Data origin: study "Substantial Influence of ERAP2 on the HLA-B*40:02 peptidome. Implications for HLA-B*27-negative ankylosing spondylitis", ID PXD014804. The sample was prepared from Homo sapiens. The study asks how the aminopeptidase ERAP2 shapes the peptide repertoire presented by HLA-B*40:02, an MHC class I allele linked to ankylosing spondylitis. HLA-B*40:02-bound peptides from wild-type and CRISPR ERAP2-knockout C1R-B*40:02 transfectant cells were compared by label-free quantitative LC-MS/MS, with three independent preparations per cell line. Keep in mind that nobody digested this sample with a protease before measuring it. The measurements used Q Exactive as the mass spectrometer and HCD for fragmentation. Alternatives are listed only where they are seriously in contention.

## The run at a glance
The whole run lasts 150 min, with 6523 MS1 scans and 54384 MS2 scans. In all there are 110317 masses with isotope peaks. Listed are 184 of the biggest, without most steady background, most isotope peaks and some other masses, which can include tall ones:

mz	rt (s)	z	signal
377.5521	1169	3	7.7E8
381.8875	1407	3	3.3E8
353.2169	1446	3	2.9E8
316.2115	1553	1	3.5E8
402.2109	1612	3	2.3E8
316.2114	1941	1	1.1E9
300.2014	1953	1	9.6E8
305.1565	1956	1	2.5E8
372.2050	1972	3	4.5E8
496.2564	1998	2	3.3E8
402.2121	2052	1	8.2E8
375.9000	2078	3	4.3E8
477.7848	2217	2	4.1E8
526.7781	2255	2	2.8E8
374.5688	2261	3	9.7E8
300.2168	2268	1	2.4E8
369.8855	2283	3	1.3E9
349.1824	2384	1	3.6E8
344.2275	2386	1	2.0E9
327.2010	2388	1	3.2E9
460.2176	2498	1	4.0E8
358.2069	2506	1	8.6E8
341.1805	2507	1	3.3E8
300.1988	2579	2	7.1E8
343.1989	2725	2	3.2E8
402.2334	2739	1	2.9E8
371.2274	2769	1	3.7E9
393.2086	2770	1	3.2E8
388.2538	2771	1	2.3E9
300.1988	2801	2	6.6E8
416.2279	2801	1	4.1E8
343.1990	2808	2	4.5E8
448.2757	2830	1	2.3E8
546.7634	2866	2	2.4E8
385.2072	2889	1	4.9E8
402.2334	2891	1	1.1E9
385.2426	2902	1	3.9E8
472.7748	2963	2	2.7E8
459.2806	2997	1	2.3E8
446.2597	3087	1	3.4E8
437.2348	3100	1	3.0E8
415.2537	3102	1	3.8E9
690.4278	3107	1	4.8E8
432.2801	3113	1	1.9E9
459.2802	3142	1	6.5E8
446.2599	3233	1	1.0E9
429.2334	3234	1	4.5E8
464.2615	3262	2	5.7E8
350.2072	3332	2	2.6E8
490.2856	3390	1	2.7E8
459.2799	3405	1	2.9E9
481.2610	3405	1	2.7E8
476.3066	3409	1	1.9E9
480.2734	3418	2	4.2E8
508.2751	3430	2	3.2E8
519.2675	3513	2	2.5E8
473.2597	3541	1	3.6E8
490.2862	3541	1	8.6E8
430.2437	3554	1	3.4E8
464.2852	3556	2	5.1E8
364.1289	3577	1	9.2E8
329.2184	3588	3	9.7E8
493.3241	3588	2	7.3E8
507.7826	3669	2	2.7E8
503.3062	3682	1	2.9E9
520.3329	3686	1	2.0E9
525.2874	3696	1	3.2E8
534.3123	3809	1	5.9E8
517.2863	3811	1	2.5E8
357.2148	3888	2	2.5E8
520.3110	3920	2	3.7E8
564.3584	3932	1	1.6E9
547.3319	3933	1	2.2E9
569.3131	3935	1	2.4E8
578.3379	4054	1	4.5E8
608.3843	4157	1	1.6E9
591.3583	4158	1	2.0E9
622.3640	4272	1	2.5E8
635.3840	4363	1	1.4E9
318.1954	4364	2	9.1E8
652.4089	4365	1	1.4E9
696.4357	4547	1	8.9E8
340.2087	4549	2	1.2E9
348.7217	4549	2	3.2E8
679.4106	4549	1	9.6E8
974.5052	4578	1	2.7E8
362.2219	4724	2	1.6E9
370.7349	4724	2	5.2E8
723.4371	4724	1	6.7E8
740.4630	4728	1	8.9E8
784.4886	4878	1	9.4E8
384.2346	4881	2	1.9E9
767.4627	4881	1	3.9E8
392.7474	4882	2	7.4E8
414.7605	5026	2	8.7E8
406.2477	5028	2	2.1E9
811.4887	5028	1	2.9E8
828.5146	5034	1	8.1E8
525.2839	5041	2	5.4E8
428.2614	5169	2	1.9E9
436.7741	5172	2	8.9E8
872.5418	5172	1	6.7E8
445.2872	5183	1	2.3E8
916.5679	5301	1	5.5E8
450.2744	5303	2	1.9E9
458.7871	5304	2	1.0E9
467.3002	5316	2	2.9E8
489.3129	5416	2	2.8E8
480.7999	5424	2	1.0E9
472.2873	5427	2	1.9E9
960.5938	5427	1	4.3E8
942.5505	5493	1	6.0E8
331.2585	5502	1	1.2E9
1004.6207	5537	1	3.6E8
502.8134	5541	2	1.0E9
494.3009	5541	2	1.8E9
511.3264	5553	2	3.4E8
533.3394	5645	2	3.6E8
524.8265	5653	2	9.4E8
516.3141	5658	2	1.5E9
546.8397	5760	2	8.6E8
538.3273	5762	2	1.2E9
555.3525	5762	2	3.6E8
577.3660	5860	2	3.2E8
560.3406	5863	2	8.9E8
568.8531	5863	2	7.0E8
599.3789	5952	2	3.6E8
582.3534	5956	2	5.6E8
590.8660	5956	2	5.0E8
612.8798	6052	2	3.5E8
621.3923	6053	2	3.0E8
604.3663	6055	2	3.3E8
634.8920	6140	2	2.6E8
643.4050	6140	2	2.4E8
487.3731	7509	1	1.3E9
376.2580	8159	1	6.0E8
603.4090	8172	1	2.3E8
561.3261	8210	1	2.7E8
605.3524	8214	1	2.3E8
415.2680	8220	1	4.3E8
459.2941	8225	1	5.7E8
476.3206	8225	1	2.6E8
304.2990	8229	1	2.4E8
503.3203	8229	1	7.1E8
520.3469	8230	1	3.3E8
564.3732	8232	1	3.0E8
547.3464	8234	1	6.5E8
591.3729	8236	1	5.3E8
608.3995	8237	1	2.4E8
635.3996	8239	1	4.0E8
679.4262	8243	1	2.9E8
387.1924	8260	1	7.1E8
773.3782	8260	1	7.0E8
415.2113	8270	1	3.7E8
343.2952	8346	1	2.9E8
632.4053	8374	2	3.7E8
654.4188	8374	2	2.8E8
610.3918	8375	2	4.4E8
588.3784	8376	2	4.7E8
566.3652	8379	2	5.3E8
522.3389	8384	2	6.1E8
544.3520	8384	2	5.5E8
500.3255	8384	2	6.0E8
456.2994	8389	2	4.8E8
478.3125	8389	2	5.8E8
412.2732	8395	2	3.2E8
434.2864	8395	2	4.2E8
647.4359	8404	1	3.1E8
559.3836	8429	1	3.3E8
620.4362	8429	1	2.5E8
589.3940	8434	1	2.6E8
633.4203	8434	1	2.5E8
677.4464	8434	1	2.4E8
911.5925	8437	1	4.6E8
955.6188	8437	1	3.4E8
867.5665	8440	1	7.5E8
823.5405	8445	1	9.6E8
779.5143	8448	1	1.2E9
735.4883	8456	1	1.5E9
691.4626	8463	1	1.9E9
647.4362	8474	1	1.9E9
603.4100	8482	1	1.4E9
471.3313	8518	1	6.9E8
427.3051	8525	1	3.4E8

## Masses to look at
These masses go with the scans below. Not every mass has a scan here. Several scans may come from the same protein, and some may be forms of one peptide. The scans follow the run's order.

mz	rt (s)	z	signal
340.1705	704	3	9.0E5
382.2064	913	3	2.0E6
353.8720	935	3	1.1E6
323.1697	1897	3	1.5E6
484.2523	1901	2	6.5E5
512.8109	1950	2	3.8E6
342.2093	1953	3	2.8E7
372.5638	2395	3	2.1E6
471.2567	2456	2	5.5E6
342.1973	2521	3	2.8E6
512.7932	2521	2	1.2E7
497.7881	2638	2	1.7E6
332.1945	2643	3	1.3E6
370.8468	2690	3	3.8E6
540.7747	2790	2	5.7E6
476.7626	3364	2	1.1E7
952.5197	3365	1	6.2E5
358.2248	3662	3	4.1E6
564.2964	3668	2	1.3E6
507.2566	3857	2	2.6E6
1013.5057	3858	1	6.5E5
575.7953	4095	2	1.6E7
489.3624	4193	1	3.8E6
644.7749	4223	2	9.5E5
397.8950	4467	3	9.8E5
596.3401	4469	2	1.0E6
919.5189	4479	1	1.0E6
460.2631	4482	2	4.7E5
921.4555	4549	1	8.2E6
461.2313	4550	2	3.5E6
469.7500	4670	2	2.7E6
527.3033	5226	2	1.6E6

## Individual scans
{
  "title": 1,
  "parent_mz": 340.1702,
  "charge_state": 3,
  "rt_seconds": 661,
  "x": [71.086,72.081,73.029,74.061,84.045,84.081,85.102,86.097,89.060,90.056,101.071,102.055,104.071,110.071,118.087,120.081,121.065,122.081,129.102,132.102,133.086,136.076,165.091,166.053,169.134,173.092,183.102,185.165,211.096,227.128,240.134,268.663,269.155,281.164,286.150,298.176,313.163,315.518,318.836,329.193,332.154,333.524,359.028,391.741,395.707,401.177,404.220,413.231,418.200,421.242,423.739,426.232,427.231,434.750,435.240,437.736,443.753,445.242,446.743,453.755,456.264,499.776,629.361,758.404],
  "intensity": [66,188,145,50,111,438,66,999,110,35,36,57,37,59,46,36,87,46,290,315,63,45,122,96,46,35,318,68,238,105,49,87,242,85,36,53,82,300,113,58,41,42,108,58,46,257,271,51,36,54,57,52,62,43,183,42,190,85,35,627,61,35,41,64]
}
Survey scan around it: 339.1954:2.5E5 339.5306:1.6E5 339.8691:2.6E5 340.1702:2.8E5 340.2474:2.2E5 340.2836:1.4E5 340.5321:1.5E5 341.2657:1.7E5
Ions assigned:
72.081  Imm-V
84.045  Imm-E-H2O
84.081  Imm-K-NH3
101.071  Imm-Q
102.055  Imm-E
166.053  y1+
286.150  b2+
298.176  y3-CH4SO+
318.836  p-CH4SO+++
401.177  b3+
427.231  b7++
Candidate: REDQKPVM(ox) (prob. 65%)

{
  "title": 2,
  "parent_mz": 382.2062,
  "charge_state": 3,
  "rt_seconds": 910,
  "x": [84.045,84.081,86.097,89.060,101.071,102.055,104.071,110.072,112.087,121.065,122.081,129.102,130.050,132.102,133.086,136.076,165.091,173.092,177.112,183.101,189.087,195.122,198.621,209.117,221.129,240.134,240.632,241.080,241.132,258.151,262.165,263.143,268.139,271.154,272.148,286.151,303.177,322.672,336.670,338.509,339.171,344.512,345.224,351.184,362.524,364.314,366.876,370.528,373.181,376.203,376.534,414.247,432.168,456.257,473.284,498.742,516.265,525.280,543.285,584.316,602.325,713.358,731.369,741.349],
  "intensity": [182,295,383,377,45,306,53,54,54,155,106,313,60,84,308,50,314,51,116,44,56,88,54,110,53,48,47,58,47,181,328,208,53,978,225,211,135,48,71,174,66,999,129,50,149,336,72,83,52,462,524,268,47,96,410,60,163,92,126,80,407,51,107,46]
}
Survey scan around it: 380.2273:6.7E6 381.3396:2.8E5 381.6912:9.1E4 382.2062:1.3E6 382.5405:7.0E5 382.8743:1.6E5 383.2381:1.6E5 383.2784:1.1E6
Ions assigned:
84.045  Imm-E-H2O
84.081  Imm-K-NH3
86.097  Imm-L/I
101.071  Imm-Q
102.055  Imm-E
112.087  Imm-R-NH3
132.102  y1+
198.621  b3-H2O++
263.143  b4-H2O++
268.139  b2-H2O+
272.148  b4++
286.151  b2+
336.670  b5++
345.224  y3+
376.203  p-H2O+++
376.534  p-NH3+++
414.247  b3+
456.257  y4-NH3+
473.284  y4+
498.742  b8-NH3++
525.280  b4-H2O+
543.285  b4+
584.316  y5-H2O+
602.325  y5+
713.358  y6-H2O+
731.369  y6+
Candidate: REKEEQRGL (prob. 99%)

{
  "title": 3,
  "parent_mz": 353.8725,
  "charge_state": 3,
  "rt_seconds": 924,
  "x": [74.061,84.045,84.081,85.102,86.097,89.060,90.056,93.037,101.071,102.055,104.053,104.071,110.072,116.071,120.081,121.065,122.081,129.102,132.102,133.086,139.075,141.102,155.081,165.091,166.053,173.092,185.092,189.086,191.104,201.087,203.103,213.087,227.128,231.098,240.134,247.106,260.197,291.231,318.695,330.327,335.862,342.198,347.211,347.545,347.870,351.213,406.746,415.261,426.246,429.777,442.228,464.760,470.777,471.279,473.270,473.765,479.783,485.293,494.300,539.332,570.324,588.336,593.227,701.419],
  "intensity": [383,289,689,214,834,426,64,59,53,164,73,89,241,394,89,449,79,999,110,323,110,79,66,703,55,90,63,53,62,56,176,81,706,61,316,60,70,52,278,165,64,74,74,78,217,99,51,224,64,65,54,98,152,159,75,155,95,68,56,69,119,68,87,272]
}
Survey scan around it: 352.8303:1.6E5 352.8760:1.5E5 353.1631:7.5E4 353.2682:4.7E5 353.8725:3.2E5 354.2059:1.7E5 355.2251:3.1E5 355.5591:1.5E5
Ions assigned:
74.061  a1+
84.045  Imm-E-H2O
84.081  Imm-K-NH3
86.097  Imm-L/I
102.055  Imm-E
132.102  y1+
203.103  a2+
213.087  b2-H2O+
231.098  b2+
260.197  y2+
347.870  p-H2O+++
351.213  y6++
406.746  y7-NH3++
415.261  y7++
442.228  internal EKPS
464.760  b8++
470.777  y8-H2O++
471.279  y8-H2O++ isotope
473.270  internal SKEK
479.783  y8++
570.324  internal PSKEK
701.419  y6+
Candidate: TEKPSKEKL (prob. 99%)

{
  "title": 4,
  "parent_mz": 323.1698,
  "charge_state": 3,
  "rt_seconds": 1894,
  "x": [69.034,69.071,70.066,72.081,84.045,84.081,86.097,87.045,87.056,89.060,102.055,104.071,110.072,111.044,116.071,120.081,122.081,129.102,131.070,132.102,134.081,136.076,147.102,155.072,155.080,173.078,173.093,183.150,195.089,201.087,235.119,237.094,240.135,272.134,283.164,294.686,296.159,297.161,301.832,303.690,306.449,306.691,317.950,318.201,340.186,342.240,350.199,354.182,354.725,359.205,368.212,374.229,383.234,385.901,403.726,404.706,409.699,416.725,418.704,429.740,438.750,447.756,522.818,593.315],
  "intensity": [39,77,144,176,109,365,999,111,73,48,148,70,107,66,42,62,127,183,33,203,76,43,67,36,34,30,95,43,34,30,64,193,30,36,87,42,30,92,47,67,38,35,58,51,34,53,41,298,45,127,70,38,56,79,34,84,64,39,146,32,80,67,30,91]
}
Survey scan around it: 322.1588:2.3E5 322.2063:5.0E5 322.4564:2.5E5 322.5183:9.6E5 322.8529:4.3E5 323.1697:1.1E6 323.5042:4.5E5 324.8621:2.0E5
Ions assigned:
84.045  Imm-E-H2O
86.097  Imm-L/I
87.056  Imm-N
102.055  Imm-E
110.072  Imm-H
132.102  y1+
297.161  b5++
354.182  b6++
409.699  b7-H2O++
418.704  b7++
593.315  b5+
Candidate: ADRIHNEL (prob. 85%)

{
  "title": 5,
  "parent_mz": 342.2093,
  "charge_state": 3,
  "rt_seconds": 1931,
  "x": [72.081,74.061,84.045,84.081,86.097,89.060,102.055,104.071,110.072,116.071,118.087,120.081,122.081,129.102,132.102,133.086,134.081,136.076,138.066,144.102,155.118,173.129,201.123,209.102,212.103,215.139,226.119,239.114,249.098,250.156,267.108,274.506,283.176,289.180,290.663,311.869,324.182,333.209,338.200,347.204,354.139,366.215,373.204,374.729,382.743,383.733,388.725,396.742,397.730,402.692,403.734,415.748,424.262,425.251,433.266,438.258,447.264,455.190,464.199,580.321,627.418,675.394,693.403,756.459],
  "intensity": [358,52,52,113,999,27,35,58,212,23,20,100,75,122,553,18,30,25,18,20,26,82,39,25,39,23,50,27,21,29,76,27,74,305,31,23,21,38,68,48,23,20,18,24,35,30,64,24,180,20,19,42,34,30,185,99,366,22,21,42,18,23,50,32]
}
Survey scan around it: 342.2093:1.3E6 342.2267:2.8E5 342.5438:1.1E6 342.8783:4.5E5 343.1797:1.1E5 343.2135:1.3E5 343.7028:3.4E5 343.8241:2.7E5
Ions assigned:
72.081  Imm-V
74.061  Imm-T
84.045  Imm-E-H2O
84.081  Imm-K-NH3
86.097  Imm-L/I
102.055  Imm-E
110.072  Imm-H
132.102  y1+
173.129  internal TV-CO
201.123  internal TV
215.139  internal IT
239.114  a2+
249.098  b2-H2O+
267.108  b2+
290.663  b5++
338.200  b6-H2O++
347.204  b6++
388.725  b7-H2O++
397.730  b7++
438.258  b8-H2O++
447.264  b8++
580.321  b5+
675.394  b6-H2O+
693.403  b6+
Candidate: HEKGKITVL (prob. 99%)

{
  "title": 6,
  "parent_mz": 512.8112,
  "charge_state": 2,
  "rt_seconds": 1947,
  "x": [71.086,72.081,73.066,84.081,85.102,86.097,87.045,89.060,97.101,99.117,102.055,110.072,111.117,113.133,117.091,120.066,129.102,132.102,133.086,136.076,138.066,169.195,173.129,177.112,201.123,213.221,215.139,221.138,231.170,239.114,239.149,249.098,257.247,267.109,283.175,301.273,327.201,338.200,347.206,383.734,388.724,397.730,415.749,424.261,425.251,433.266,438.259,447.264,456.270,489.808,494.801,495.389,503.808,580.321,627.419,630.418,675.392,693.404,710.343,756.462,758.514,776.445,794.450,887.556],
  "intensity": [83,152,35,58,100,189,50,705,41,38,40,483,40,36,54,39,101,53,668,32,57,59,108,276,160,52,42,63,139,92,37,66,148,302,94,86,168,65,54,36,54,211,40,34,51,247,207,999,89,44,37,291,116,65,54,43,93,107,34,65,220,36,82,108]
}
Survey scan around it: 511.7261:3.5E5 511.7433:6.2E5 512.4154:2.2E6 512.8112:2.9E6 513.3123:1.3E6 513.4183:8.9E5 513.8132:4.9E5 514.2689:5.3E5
Same neutral mass as scan 5, in a different charge state and at about the same time. The peaks in common include that scan's b2+, b5+, b6+, b6++, b7++, b8++ and y1+.
Ions assigned:
72.081  Imm-V
84.081  Imm-K-NH3
86.097  Imm-L/I
102.055  Imm-E
110.072  Imm-H
132.102  y1+
173.129  internal TV-CO
201.123  internal TV
215.139  internal IT
231.170  y2+
239.114  a2+
249.098  b2-H2O+
267.109  b2+
338.200  b6-H2O++
347.206  b6++
388.724  b7-H2O++
397.730  b7++
438.259  b8-H2O++
447.264  b8++
503.808  p-H2O++
580.321  b5+
630.418  y6+
675.392  b6-H2O+
693.404  b6+
758.514  y7+
776.445  b7-H2O+
794.450  b7+
887.556  y8+
Candidate: HEKGKITVL (prob. 99%)

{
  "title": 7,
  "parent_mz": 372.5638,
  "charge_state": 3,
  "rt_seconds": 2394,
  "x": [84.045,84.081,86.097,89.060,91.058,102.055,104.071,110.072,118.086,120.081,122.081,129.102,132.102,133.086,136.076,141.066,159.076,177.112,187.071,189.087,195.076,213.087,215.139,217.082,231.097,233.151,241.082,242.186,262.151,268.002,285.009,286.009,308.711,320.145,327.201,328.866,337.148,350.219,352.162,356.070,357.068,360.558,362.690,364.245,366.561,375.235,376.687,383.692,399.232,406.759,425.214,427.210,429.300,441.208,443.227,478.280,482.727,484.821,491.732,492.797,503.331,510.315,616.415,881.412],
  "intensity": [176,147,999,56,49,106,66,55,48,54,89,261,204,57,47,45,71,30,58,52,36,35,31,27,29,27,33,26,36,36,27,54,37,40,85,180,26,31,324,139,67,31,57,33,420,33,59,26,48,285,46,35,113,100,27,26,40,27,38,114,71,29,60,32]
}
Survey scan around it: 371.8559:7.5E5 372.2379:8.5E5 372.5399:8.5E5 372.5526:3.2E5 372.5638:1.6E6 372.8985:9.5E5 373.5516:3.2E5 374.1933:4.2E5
Ions assigned:
84.045  Imm-E-H2O
84.081  Imm-K-NH3
86.097  Imm-L/I
102.055  a1+
132.102  y1+
231.097  a2+
241.082  b2-H2O+
308.711  y5++
364.245  y6-NH3++
366.561  p-H2O+++
375.235  y3+
429.300  y7++
484.821  y8-H2O++
492.797  b8++
503.331  y4+
616.415  y5+
Candidate: EELKIKRSL (prob. 99%)

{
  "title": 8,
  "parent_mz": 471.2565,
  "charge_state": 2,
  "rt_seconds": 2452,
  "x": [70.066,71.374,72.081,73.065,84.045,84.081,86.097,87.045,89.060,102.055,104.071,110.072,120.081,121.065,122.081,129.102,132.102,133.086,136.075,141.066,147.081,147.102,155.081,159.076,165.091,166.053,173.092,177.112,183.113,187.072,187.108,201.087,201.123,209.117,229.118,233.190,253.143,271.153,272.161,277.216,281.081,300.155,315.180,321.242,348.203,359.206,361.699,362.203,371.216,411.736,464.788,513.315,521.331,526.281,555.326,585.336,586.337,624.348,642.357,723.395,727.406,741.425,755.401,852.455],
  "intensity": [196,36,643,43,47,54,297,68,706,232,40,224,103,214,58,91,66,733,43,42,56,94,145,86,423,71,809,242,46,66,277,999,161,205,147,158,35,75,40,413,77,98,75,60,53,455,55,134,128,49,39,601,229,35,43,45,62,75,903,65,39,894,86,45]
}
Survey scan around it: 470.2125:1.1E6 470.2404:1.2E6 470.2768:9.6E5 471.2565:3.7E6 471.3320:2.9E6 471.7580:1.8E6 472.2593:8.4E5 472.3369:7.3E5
Ions assigned:
70.066  Imm-P
72.081  Imm-V
84.045  Imm-E-H2O
86.097  Imm-L/I
102.055  Imm-E
159.076  internal EG-CO
173.092  a2+
187.072  internal EG
187.108  y2+
201.087  b2+
201.123  internal EV-CO
229.118  internal EV
272.161  a3+
300.155  b3+
371.216  y7++
513.315  y5+
624.348  y6-H2O+
642.357  y6+
727.406  a7+
741.425  y7+
755.401  b7+
852.455  b8+
Candidate: AEVEGRLPA (prob. 99%)

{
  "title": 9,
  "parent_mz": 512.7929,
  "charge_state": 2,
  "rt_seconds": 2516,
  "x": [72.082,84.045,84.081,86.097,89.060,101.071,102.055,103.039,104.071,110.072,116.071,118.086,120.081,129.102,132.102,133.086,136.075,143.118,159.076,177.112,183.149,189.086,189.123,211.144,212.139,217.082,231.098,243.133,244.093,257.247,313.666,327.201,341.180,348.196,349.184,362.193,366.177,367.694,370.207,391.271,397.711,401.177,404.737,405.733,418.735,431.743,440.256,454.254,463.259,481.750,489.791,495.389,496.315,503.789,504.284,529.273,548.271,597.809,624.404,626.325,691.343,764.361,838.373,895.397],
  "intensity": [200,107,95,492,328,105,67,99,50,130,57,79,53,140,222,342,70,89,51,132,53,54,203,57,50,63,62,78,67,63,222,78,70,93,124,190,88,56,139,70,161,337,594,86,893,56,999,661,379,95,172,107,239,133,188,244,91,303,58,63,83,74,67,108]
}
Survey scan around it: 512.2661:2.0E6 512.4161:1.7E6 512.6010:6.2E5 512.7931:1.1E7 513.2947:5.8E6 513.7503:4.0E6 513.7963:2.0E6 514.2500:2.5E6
Ions assigned:
72.082  Imm-V
84.045  Imm-E-H2O
84.081  Imm-K-NH3
86.097  Imm-L/I
102.055  Imm-E
118.086  y1+
189.123  y2+
313.666  b5++
341.180  internal DKP
362.193  b6++
401.177  b3+
418.735  b7++
454.254  b8++
496.315  y5+
503.789  p-H2O++
504.284  p-NH3++
529.273  b4+
624.404  y6+
626.325  b5+
Candidate: REDKPPLAV (prob. 99%)

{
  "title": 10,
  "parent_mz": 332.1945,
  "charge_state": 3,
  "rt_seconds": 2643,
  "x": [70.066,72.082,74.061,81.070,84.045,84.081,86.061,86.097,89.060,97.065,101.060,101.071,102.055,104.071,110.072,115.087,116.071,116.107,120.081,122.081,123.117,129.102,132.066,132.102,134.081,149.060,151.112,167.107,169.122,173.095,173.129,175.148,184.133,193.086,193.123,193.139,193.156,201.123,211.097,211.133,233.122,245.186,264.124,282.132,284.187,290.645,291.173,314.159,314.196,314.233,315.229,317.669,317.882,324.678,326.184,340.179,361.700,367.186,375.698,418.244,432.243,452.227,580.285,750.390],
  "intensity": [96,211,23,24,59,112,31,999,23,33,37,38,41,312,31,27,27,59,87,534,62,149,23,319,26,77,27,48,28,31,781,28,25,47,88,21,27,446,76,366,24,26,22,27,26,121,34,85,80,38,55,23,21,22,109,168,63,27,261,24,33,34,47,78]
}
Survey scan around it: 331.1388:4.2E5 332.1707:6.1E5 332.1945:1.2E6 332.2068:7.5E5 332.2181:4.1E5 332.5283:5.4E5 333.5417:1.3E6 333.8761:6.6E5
Ions assigned:
72.082  Imm-V
84.045  Imm-E-H2O
84.081  Imm-K-NH3
86.097  Imm-L/I
101.071  Imm-Q
102.055  Imm-E
110.072  Imm-H
132.102  y1+
245.186  y2+
282.132  b5-NH3++
290.645  b5++
340.179  b6++
367.186  b7-NH3++
375.698  b7++
432.243  b8++
452.227  b4+
580.285  b5+
750.390  b7+
Candidate: KEGHQVALL (prob. 99%)

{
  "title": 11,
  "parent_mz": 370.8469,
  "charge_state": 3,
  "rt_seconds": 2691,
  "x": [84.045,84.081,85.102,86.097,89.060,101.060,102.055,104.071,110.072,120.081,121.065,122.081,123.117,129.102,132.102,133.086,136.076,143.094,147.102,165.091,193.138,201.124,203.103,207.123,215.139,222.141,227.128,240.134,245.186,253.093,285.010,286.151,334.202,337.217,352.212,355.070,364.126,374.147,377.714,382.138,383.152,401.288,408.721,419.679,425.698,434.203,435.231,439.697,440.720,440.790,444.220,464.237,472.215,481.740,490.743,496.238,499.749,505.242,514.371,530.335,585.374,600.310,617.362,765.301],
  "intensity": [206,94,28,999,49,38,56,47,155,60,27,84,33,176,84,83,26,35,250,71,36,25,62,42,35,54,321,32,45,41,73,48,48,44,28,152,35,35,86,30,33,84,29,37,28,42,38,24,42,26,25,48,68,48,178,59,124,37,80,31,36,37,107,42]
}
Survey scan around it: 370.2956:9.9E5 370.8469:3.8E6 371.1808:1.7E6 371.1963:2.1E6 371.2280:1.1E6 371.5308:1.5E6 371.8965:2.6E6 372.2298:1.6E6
Ions assigned:
84.045  Imm-E-H2O
86.097  Imm-L/I
102.055  Imm-E
110.072  Imm-H
132.102  y1+
203.103  a2+
245.186  y2+
364.126  internal EDH-H2O
382.138  internal EDH
408.721  y7-CH4SO++
440.720  y7++
496.238  y8-H2O++
505.242  y8++
Candidate: TEDHVM(ox)HLL (prob. 99%)

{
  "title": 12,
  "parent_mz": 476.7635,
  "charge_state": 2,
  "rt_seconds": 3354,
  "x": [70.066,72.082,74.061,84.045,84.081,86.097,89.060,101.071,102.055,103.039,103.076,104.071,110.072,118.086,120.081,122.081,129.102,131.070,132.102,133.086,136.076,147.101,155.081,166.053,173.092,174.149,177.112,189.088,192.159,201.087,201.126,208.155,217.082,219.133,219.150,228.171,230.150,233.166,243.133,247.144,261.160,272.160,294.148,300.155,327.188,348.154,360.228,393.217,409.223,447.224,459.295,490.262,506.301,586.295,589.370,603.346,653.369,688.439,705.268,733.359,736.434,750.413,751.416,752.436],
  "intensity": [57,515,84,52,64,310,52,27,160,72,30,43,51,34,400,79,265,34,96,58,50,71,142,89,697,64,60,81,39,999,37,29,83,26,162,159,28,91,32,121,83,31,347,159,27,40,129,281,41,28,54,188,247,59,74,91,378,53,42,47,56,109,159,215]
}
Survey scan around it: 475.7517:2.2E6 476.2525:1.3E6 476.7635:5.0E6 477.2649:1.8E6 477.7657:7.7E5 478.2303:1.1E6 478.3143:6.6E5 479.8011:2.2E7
Ions assigned:
72.082  Imm-V
84.045  Imm-E-H2O
84.081  Imm-K-NH3
86.097  Imm-L/I
102.055  Imm-E
120.081  Imm-F
166.053  y1+
173.092  a2+
201.087  b2+
219.150  internal VF-CO
228.171  internal VK
230.150  y2-CH4SO+
233.166  internal FI-CO
247.144  internal VF
261.160  internal FI
272.160  a3+
294.148  y2+
300.155  b3+
327.188  y5++
360.228  internal VFI
393.217  y3+
447.224  b4+
459.295  internal VFIV
506.301  y4+
589.370  y5-CH4SO+
653.369  y5+
688.439  y6-CH4SO+
752.436  y6+
Candidate: AEVFIVKM(ox) (prob. 99%)
Likely interfering peptide: AEFISERV, 2+, precursor 475.75. Ions: y1+ 118.086, b3+ 348.154, y4+ 490.262, y5+ 603.346, y6+ 750.413

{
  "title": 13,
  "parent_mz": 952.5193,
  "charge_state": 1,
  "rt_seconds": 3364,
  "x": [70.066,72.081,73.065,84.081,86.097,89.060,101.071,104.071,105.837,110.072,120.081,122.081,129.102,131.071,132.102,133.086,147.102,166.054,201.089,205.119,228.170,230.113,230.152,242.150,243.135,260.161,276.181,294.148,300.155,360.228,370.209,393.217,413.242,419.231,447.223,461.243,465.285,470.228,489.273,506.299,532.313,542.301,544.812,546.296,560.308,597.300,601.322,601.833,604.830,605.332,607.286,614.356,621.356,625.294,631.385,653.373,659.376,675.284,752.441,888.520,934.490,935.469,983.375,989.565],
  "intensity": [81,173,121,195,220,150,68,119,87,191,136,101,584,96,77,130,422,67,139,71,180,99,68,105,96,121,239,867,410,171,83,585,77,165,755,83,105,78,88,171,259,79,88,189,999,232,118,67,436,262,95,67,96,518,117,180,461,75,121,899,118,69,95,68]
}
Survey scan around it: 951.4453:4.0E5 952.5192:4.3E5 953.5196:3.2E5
Same neutral mass as scan 12, in a different charge state and at about the same time. Recurring here: scan 12's b3+, b4+, y1+, y2+, y3+, y4+, y5+ and y6+.
Ions assigned:
72.081  Imm-V
84.081  Imm-K-NH3
86.097  Imm-L/I
120.081  Imm-F
166.054  y1+
201.089  b2+
228.170  internal VK
230.152  y2-CH4SO+
294.148  y2+
300.155  b3+
360.228  internal VFI
393.217  y3+
419.231  a4+
447.223  b4+
489.273  y4-NH3+
506.299  y4+
532.313  a5+
542.301  b5-H2O+
560.308  b5+
631.385  a6+
653.373  y5+
659.376  b6+
752.441  y6+
888.520  p-CH4SO+
Candidate: AEVFIVKM(ox) (prob. 99%)

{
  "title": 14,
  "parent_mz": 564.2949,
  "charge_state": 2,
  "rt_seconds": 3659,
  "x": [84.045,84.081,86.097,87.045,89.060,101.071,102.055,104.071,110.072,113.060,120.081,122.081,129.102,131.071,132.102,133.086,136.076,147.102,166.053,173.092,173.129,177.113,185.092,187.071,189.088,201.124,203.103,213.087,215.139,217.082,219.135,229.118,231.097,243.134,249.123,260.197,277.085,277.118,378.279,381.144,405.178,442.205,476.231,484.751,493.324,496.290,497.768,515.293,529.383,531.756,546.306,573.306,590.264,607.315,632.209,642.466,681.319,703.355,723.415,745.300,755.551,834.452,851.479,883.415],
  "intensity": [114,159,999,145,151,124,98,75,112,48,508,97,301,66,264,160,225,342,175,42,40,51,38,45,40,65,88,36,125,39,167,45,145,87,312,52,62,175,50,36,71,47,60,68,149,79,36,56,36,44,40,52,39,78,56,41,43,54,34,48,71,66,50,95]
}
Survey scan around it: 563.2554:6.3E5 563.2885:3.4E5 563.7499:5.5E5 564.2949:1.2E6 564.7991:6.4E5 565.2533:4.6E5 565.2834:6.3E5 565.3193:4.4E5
Ions assigned:
84.045  Imm-E-H2O
86.097  Imm-L/I
101.071  Imm-Q
102.055  Imm-E
110.072  Imm-H
120.081  Imm-F
132.102  y1+
249.123  a2+
277.118  b2+
405.178  b3+
442.205  b7++
496.290  y4+
607.315  y5-NH3+
723.415  y6+
834.452  y7-NH3+
851.479  y7+
883.415  b7+
Candidate: FEQVQHNLL (prob. 99%)

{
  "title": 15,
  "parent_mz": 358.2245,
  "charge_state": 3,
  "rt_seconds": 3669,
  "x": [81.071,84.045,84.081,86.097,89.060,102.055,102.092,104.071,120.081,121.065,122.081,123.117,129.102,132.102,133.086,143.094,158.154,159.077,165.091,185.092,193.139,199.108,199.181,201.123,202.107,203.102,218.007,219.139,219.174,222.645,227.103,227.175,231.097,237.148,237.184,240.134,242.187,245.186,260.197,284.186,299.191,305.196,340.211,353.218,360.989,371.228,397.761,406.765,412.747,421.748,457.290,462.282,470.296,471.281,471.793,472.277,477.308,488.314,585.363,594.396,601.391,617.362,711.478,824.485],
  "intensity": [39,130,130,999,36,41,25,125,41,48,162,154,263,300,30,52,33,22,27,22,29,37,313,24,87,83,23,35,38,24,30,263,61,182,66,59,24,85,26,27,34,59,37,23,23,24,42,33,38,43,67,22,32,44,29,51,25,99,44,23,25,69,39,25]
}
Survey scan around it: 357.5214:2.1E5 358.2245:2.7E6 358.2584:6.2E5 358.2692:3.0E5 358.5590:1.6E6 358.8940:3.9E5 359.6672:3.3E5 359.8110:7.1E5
Ions assigned:
84.045  Imm-E-H2O
84.081  Imm-K-NH3
86.097  Imm-L/I
102.055  Imm-E
132.102  y1+
203.102  a2+
231.097  b2+
353.218  internal EKL-H2O
371.228  internal EKL
412.747  b7-H2O++
421.748  b7++
462.282  b8-H2O++
470.296  y4-H2O+
471.281  b8++
472.277  b4+
477.308  y8-H2O++
488.314  y4+
585.363  b5+
601.391  y5+
824.485  b7-H2O+
Candidate: TEKLLKEVL (prob. 99%)

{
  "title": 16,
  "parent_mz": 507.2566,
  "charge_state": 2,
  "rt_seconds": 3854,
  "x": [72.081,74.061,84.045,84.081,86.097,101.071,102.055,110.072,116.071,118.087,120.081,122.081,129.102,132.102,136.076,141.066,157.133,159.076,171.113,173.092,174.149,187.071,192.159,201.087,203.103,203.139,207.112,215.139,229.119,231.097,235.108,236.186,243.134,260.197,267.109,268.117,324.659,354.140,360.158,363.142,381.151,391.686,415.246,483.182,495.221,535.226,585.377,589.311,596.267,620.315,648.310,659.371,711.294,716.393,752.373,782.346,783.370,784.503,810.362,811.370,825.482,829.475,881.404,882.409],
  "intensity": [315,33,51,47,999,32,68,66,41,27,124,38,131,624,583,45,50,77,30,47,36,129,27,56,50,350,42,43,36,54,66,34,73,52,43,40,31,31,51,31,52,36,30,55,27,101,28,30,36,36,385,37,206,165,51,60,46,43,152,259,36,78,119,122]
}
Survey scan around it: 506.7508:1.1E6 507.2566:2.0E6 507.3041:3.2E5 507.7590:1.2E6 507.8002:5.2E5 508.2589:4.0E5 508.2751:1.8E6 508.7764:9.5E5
Ions assigned:
84.045  Imm-E-H2O
86.097  Imm-L/I
102.055  Imm-E
110.072  Imm-H
132.102  y1+
136.076  Imm-Y
171.113  internal GL
203.139  y2+
207.112  internal YA-CO
235.108  internal YA
267.109  b2+
268.117  b5++
324.659  b6++
363.142  b3-H2O+
381.151  b3+
535.226  b5+
620.315  a6+
648.310  b6+
811.370  b7+
882.409  b8+
Candidate: HENPGLYAL (prob. 99%)

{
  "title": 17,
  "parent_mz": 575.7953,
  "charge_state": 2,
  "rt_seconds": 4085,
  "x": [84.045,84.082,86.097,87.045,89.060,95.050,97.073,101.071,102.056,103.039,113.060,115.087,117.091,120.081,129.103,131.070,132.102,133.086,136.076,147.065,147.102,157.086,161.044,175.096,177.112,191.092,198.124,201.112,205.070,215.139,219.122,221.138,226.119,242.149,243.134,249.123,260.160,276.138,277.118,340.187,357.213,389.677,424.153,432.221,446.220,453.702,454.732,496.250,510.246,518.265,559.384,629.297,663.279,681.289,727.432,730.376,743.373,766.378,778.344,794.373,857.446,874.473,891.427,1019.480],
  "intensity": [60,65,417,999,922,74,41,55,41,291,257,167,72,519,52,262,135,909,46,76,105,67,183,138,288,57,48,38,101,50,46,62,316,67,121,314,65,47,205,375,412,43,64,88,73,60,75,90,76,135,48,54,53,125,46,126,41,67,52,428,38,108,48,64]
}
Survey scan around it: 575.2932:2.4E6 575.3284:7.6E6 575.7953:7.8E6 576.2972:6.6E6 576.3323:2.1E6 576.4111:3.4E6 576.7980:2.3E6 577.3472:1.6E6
Ions assigned:
84.045  Imm-E-H2O
84.082  Imm-K-NH3
86.097  Imm-L/I
101.071  Imm-Q
102.056  Imm-E
120.081  Imm-F
132.102  y1+
242.149  y2-H2O+
243.134  y2-NH3+
249.123  a2+
260.160  y2+
277.118  b2+
340.187  y3-NH3+
357.213  y3+
424.153  b3+
446.220  b7++
510.246  b8++
518.265  internal M(ox)KEL
663.279  b5-H2O+
681.289  b5+
727.432  y6+
730.376  b6-CH4SO+
766.378  a6+
794.373  b6+
857.446  y7-NH3+
874.473  y7+
891.427  b7+
1019.480  b8+
Candidate: FEM(ox)KELPQL (prob. 99%)

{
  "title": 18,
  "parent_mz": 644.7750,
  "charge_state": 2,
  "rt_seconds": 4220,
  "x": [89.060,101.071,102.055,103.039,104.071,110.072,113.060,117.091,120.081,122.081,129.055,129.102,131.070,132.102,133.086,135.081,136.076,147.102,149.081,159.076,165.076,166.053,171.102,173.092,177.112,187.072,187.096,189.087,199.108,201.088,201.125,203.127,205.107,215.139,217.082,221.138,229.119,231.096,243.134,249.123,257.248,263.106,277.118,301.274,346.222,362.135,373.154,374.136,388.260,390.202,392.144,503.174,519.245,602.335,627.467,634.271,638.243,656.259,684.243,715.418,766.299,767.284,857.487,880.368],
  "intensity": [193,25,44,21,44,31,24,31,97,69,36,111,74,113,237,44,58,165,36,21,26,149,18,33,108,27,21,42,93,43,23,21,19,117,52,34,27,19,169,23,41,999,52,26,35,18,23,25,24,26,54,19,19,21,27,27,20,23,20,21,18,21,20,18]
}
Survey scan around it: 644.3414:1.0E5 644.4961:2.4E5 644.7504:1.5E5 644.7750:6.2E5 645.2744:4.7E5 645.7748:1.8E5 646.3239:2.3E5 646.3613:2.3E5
Ions assigned:
101.071  Imm-Q
102.055  Imm-E
120.081  Imm-F
136.076  Imm-Y
166.053  y1+
199.108  y2-CH4SO+
215.139  a2+
243.134  b2+
249.123  internal EF-CO
263.106  y2+
277.118  internal EF
373.154  y3-H2O+
374.136  y3-NH3+
390.202  b3+
392.144  internal FED
519.245  b4+
634.271  b5+
638.243  y5-NH3+
880.368  b7-H2O+
Candidate: IEFEDYTQPM(ox) (prob. 99%)

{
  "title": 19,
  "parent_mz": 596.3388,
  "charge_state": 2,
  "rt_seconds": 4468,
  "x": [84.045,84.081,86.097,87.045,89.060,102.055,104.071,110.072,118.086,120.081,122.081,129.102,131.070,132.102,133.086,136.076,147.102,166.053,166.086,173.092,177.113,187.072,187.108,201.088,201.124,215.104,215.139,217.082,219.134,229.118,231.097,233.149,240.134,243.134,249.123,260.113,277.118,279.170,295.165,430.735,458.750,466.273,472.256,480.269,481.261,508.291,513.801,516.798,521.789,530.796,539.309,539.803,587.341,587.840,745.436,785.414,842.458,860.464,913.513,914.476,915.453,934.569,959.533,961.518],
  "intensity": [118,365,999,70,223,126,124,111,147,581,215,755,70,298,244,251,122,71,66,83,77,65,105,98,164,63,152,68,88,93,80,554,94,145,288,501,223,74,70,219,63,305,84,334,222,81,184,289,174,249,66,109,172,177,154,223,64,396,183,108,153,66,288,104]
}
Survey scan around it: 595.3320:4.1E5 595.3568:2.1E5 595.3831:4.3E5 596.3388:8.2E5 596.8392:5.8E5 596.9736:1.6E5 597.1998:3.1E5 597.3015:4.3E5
Ions assigned:
84.045  Imm-E-H2O
84.081  Imm-K-NH3
86.097  Imm-L/I
102.055  Imm-E
120.081  Imm-F
132.102  y1+
173.092  a2+
201.088  b2+
215.139  y2-H2O+
233.149  y2+
430.735  b7++
480.269  b8++
521.789  b9-H2O++
530.796  b9++
587.341  p-H2O++
587.840  p-H2O++ isotope
745.436  b6+
842.458  b7-H2O+
860.464  b7+
959.533  b8+
Candidate: AERKFLDVTL (prob. 98%)

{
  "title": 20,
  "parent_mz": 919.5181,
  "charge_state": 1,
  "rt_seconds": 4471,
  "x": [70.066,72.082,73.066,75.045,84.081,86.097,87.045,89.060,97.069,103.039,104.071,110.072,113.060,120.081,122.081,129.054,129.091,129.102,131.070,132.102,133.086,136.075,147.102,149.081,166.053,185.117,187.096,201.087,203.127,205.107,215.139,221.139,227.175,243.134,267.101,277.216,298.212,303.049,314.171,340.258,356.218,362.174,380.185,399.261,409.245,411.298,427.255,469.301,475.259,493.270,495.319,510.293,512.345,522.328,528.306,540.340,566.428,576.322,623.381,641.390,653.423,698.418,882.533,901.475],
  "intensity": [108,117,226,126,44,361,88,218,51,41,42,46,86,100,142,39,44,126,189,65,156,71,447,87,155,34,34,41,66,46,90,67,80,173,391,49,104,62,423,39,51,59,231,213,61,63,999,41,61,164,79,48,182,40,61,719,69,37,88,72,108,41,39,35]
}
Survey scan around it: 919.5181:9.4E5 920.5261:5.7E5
Ions assigned:
86.097  Imm-L/I
166.053  y1+
201.087  internal EA
215.139  a2+
227.175  internal II
243.134  b2+
267.101  y2+
298.212  internal AII
314.171  b3+
340.258  internal III
362.174  y3-H2O+
380.185  y3+
399.261  a4+
409.245  b4-H2O+
411.298  internal AIII
427.255  b4+
475.259  y4-H2O+
493.270  y4+
512.345  a5+
522.328  b5-H2O+
540.340  b5+
653.423  b6+
Candidate: IEAIIITM(ox) (prob. 99%)

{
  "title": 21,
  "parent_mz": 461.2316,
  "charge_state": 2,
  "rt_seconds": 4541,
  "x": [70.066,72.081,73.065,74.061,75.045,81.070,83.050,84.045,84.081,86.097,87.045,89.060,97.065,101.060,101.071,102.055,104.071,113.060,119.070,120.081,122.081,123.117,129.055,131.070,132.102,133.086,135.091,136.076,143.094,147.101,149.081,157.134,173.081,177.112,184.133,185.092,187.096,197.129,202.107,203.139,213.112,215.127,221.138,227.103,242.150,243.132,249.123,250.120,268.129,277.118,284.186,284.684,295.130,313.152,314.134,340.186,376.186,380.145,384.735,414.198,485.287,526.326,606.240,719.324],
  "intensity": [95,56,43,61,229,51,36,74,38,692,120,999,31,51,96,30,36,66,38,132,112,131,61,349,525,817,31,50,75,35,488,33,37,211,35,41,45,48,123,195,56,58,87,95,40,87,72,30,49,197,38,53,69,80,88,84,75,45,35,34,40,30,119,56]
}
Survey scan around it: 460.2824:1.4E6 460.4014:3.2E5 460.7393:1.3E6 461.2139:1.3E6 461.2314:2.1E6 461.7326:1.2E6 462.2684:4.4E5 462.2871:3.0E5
Ions assigned:
70.066  Imm-P
84.045  Imm-E-H2O
86.097  Imm-L/I
102.055  Imm-E
132.102  y1+
136.076  Imm-Y
203.139  y2+
314.134  internal ESP
340.186  internal PEI
380.145  b3+
606.240  b5+
719.324  b6+
Candidate: YESPEIAL (prob. 70%)

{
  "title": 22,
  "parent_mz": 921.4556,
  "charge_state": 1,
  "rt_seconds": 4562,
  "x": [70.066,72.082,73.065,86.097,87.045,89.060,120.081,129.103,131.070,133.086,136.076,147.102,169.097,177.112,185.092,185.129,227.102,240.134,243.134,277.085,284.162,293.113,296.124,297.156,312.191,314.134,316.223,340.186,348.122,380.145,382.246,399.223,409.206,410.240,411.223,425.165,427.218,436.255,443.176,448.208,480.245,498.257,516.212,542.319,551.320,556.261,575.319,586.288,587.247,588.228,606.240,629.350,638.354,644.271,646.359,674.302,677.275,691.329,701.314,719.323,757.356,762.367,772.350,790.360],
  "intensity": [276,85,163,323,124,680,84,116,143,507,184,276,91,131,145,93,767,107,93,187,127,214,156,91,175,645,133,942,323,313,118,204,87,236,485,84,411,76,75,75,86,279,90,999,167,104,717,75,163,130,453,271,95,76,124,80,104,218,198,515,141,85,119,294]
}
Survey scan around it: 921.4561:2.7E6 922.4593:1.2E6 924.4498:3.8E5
Ions assigned:
70.066  Imm-P
86.097  Imm-L/I
136.076  Imm-Y
185.129  y2-H2O+
293.113  b2+
296.124  internal ESP-H2O
314.134  internal ESP
316.223  y3+
340.186  internal PEI
380.145  b3+
411.223  internal PEIA
427.218  internal SPEI
443.176  internal ESPE
542.319  y5+
588.228  b5-H2O+
606.240  b5+
629.350  y6+
691.329  a6+
701.314  b6-H2O+
719.323  b6+
762.367  a7+
772.350  b7-H2O+
790.360  b7+
Candidate: YESPEIAL (prob. 99%)
Likely interfering peptide: M(ox)EAPAAGLF, 1+, precursor 922.43. Ions: b2+ 277.085, b3+ 348.122, b5+ 516.212, y6+ 575.319, b6+ 587.247, b7+ 644.271, y7+ 646.359, b8+ 757.356

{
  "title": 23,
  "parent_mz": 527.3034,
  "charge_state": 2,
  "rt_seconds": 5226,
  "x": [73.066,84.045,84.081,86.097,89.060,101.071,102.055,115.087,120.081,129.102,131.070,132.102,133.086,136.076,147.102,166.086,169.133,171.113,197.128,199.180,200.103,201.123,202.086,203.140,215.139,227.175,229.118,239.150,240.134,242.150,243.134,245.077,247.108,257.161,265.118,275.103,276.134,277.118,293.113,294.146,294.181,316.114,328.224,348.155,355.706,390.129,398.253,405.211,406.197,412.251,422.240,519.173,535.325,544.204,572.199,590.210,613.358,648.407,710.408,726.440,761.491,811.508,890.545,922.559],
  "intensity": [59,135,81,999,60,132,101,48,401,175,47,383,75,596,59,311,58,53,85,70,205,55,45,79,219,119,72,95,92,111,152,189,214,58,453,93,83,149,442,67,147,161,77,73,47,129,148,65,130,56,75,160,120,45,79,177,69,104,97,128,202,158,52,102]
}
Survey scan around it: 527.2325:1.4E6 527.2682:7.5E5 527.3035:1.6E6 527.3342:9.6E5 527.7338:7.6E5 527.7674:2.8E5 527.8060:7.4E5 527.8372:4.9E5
Ions assigned:
84.045  Imm-E-H2O
84.081  Imm-K-NH3
86.097  Imm-L/I
101.071  Imm-Q
102.055  Imm-E
120.081  Imm-F
136.076  Imm-Y
166.086  y1+
199.180  internal LL-CO
215.139  internal EL-CO
227.175  internal LL
242.150  internal IQ
243.134  internal EL
257.161  internal QK
265.118  a2+
275.103  b2-H2O+
293.113  b2+
294.181  y2+
405.211  y3-NH3+
406.197  b3+
422.240  y3+
535.325  y4+
648.407  y5+
761.491  y6+
Candidate: YELLIQKF (prob. 99%)

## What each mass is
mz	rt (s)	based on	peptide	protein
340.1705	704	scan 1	REDQKPVM(ox) (uncertain)	CD74, if the peptide is right
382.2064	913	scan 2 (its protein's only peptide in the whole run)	REKEEQRGL	UBXN6 (rests on one peptide)
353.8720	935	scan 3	TEKPSKEKL	UBR4
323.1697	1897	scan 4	ADRIHNEL	PI4KA
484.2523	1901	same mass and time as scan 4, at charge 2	ADRIHNEL	PI4KA
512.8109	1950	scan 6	HEKGKITVL	UBR4
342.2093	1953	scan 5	HEKGKITVL	UBR4
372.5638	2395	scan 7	EELKIKRSL	SEPTIN11 (or a close relative)
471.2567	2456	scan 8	AEVEGRLPA	FNBP1
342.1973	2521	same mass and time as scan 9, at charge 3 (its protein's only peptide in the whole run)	REDKPPLAV	PLXND1 (rests on one peptide)
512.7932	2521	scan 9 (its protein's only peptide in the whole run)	REDKPPLAV	PLXND1 (rests on one peptide)
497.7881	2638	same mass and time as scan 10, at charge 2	KEGHQVALL	DDX19A (or a close relative)
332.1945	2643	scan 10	KEGHQVALL	DDX19A (or a close relative)
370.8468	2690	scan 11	TEDHVM(ox)HLL	CD74
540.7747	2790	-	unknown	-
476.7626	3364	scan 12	AEVFIVKM(ox)	RBM25
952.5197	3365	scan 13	AEVFIVKM(ox)	RBM25
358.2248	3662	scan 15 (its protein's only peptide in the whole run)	TEKLLKEVL	LENG8 (rests on one peptide)
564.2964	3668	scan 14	FEQVQHNLL	UBR4
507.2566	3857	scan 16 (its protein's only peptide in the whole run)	HENPGLYAL	KIF24 (rests on one peptide)
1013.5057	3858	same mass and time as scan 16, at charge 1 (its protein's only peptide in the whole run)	HENPGLYAL	KIF24 (rests on one peptide)
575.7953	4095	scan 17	FEM(ox)KELPQL	UBR4
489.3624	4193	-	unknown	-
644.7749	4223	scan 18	IEFEDYTQPM(ox)	FNBP1
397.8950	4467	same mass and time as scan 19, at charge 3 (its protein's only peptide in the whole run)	AERKFLDVTL	KLHL21 (rests on one peptide)
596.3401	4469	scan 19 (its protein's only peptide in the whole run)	AERKFLDVTL	KLHL21 (rests on one peptide)
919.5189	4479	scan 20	IEAIIITM(ox)	COG5
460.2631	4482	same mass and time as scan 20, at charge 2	IEAIIITM(ox)	COG5
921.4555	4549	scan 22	YESPEIAL	CAB39
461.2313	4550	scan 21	YESPEIAL (uncertain)	CAB39, if the peptide is right
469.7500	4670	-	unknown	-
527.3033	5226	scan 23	YELLIQKF	ISOC1

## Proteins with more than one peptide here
- Scans 3, 5, 6, 14 and 17: 4 peptides of E3 ubiquitin-protein ligase UBR4 (UBR4, Q5T4S7). These scans cover residues 44-52, 877-885, 1187-1195 and 1916-1924 of its 5183 residues.
- Scans 8 and 18: 2 peptides of Formin-binding protein 1 (FNBP1, Q96RU3). These scans cover residues 282-291 and 480-488 of its 617 residues.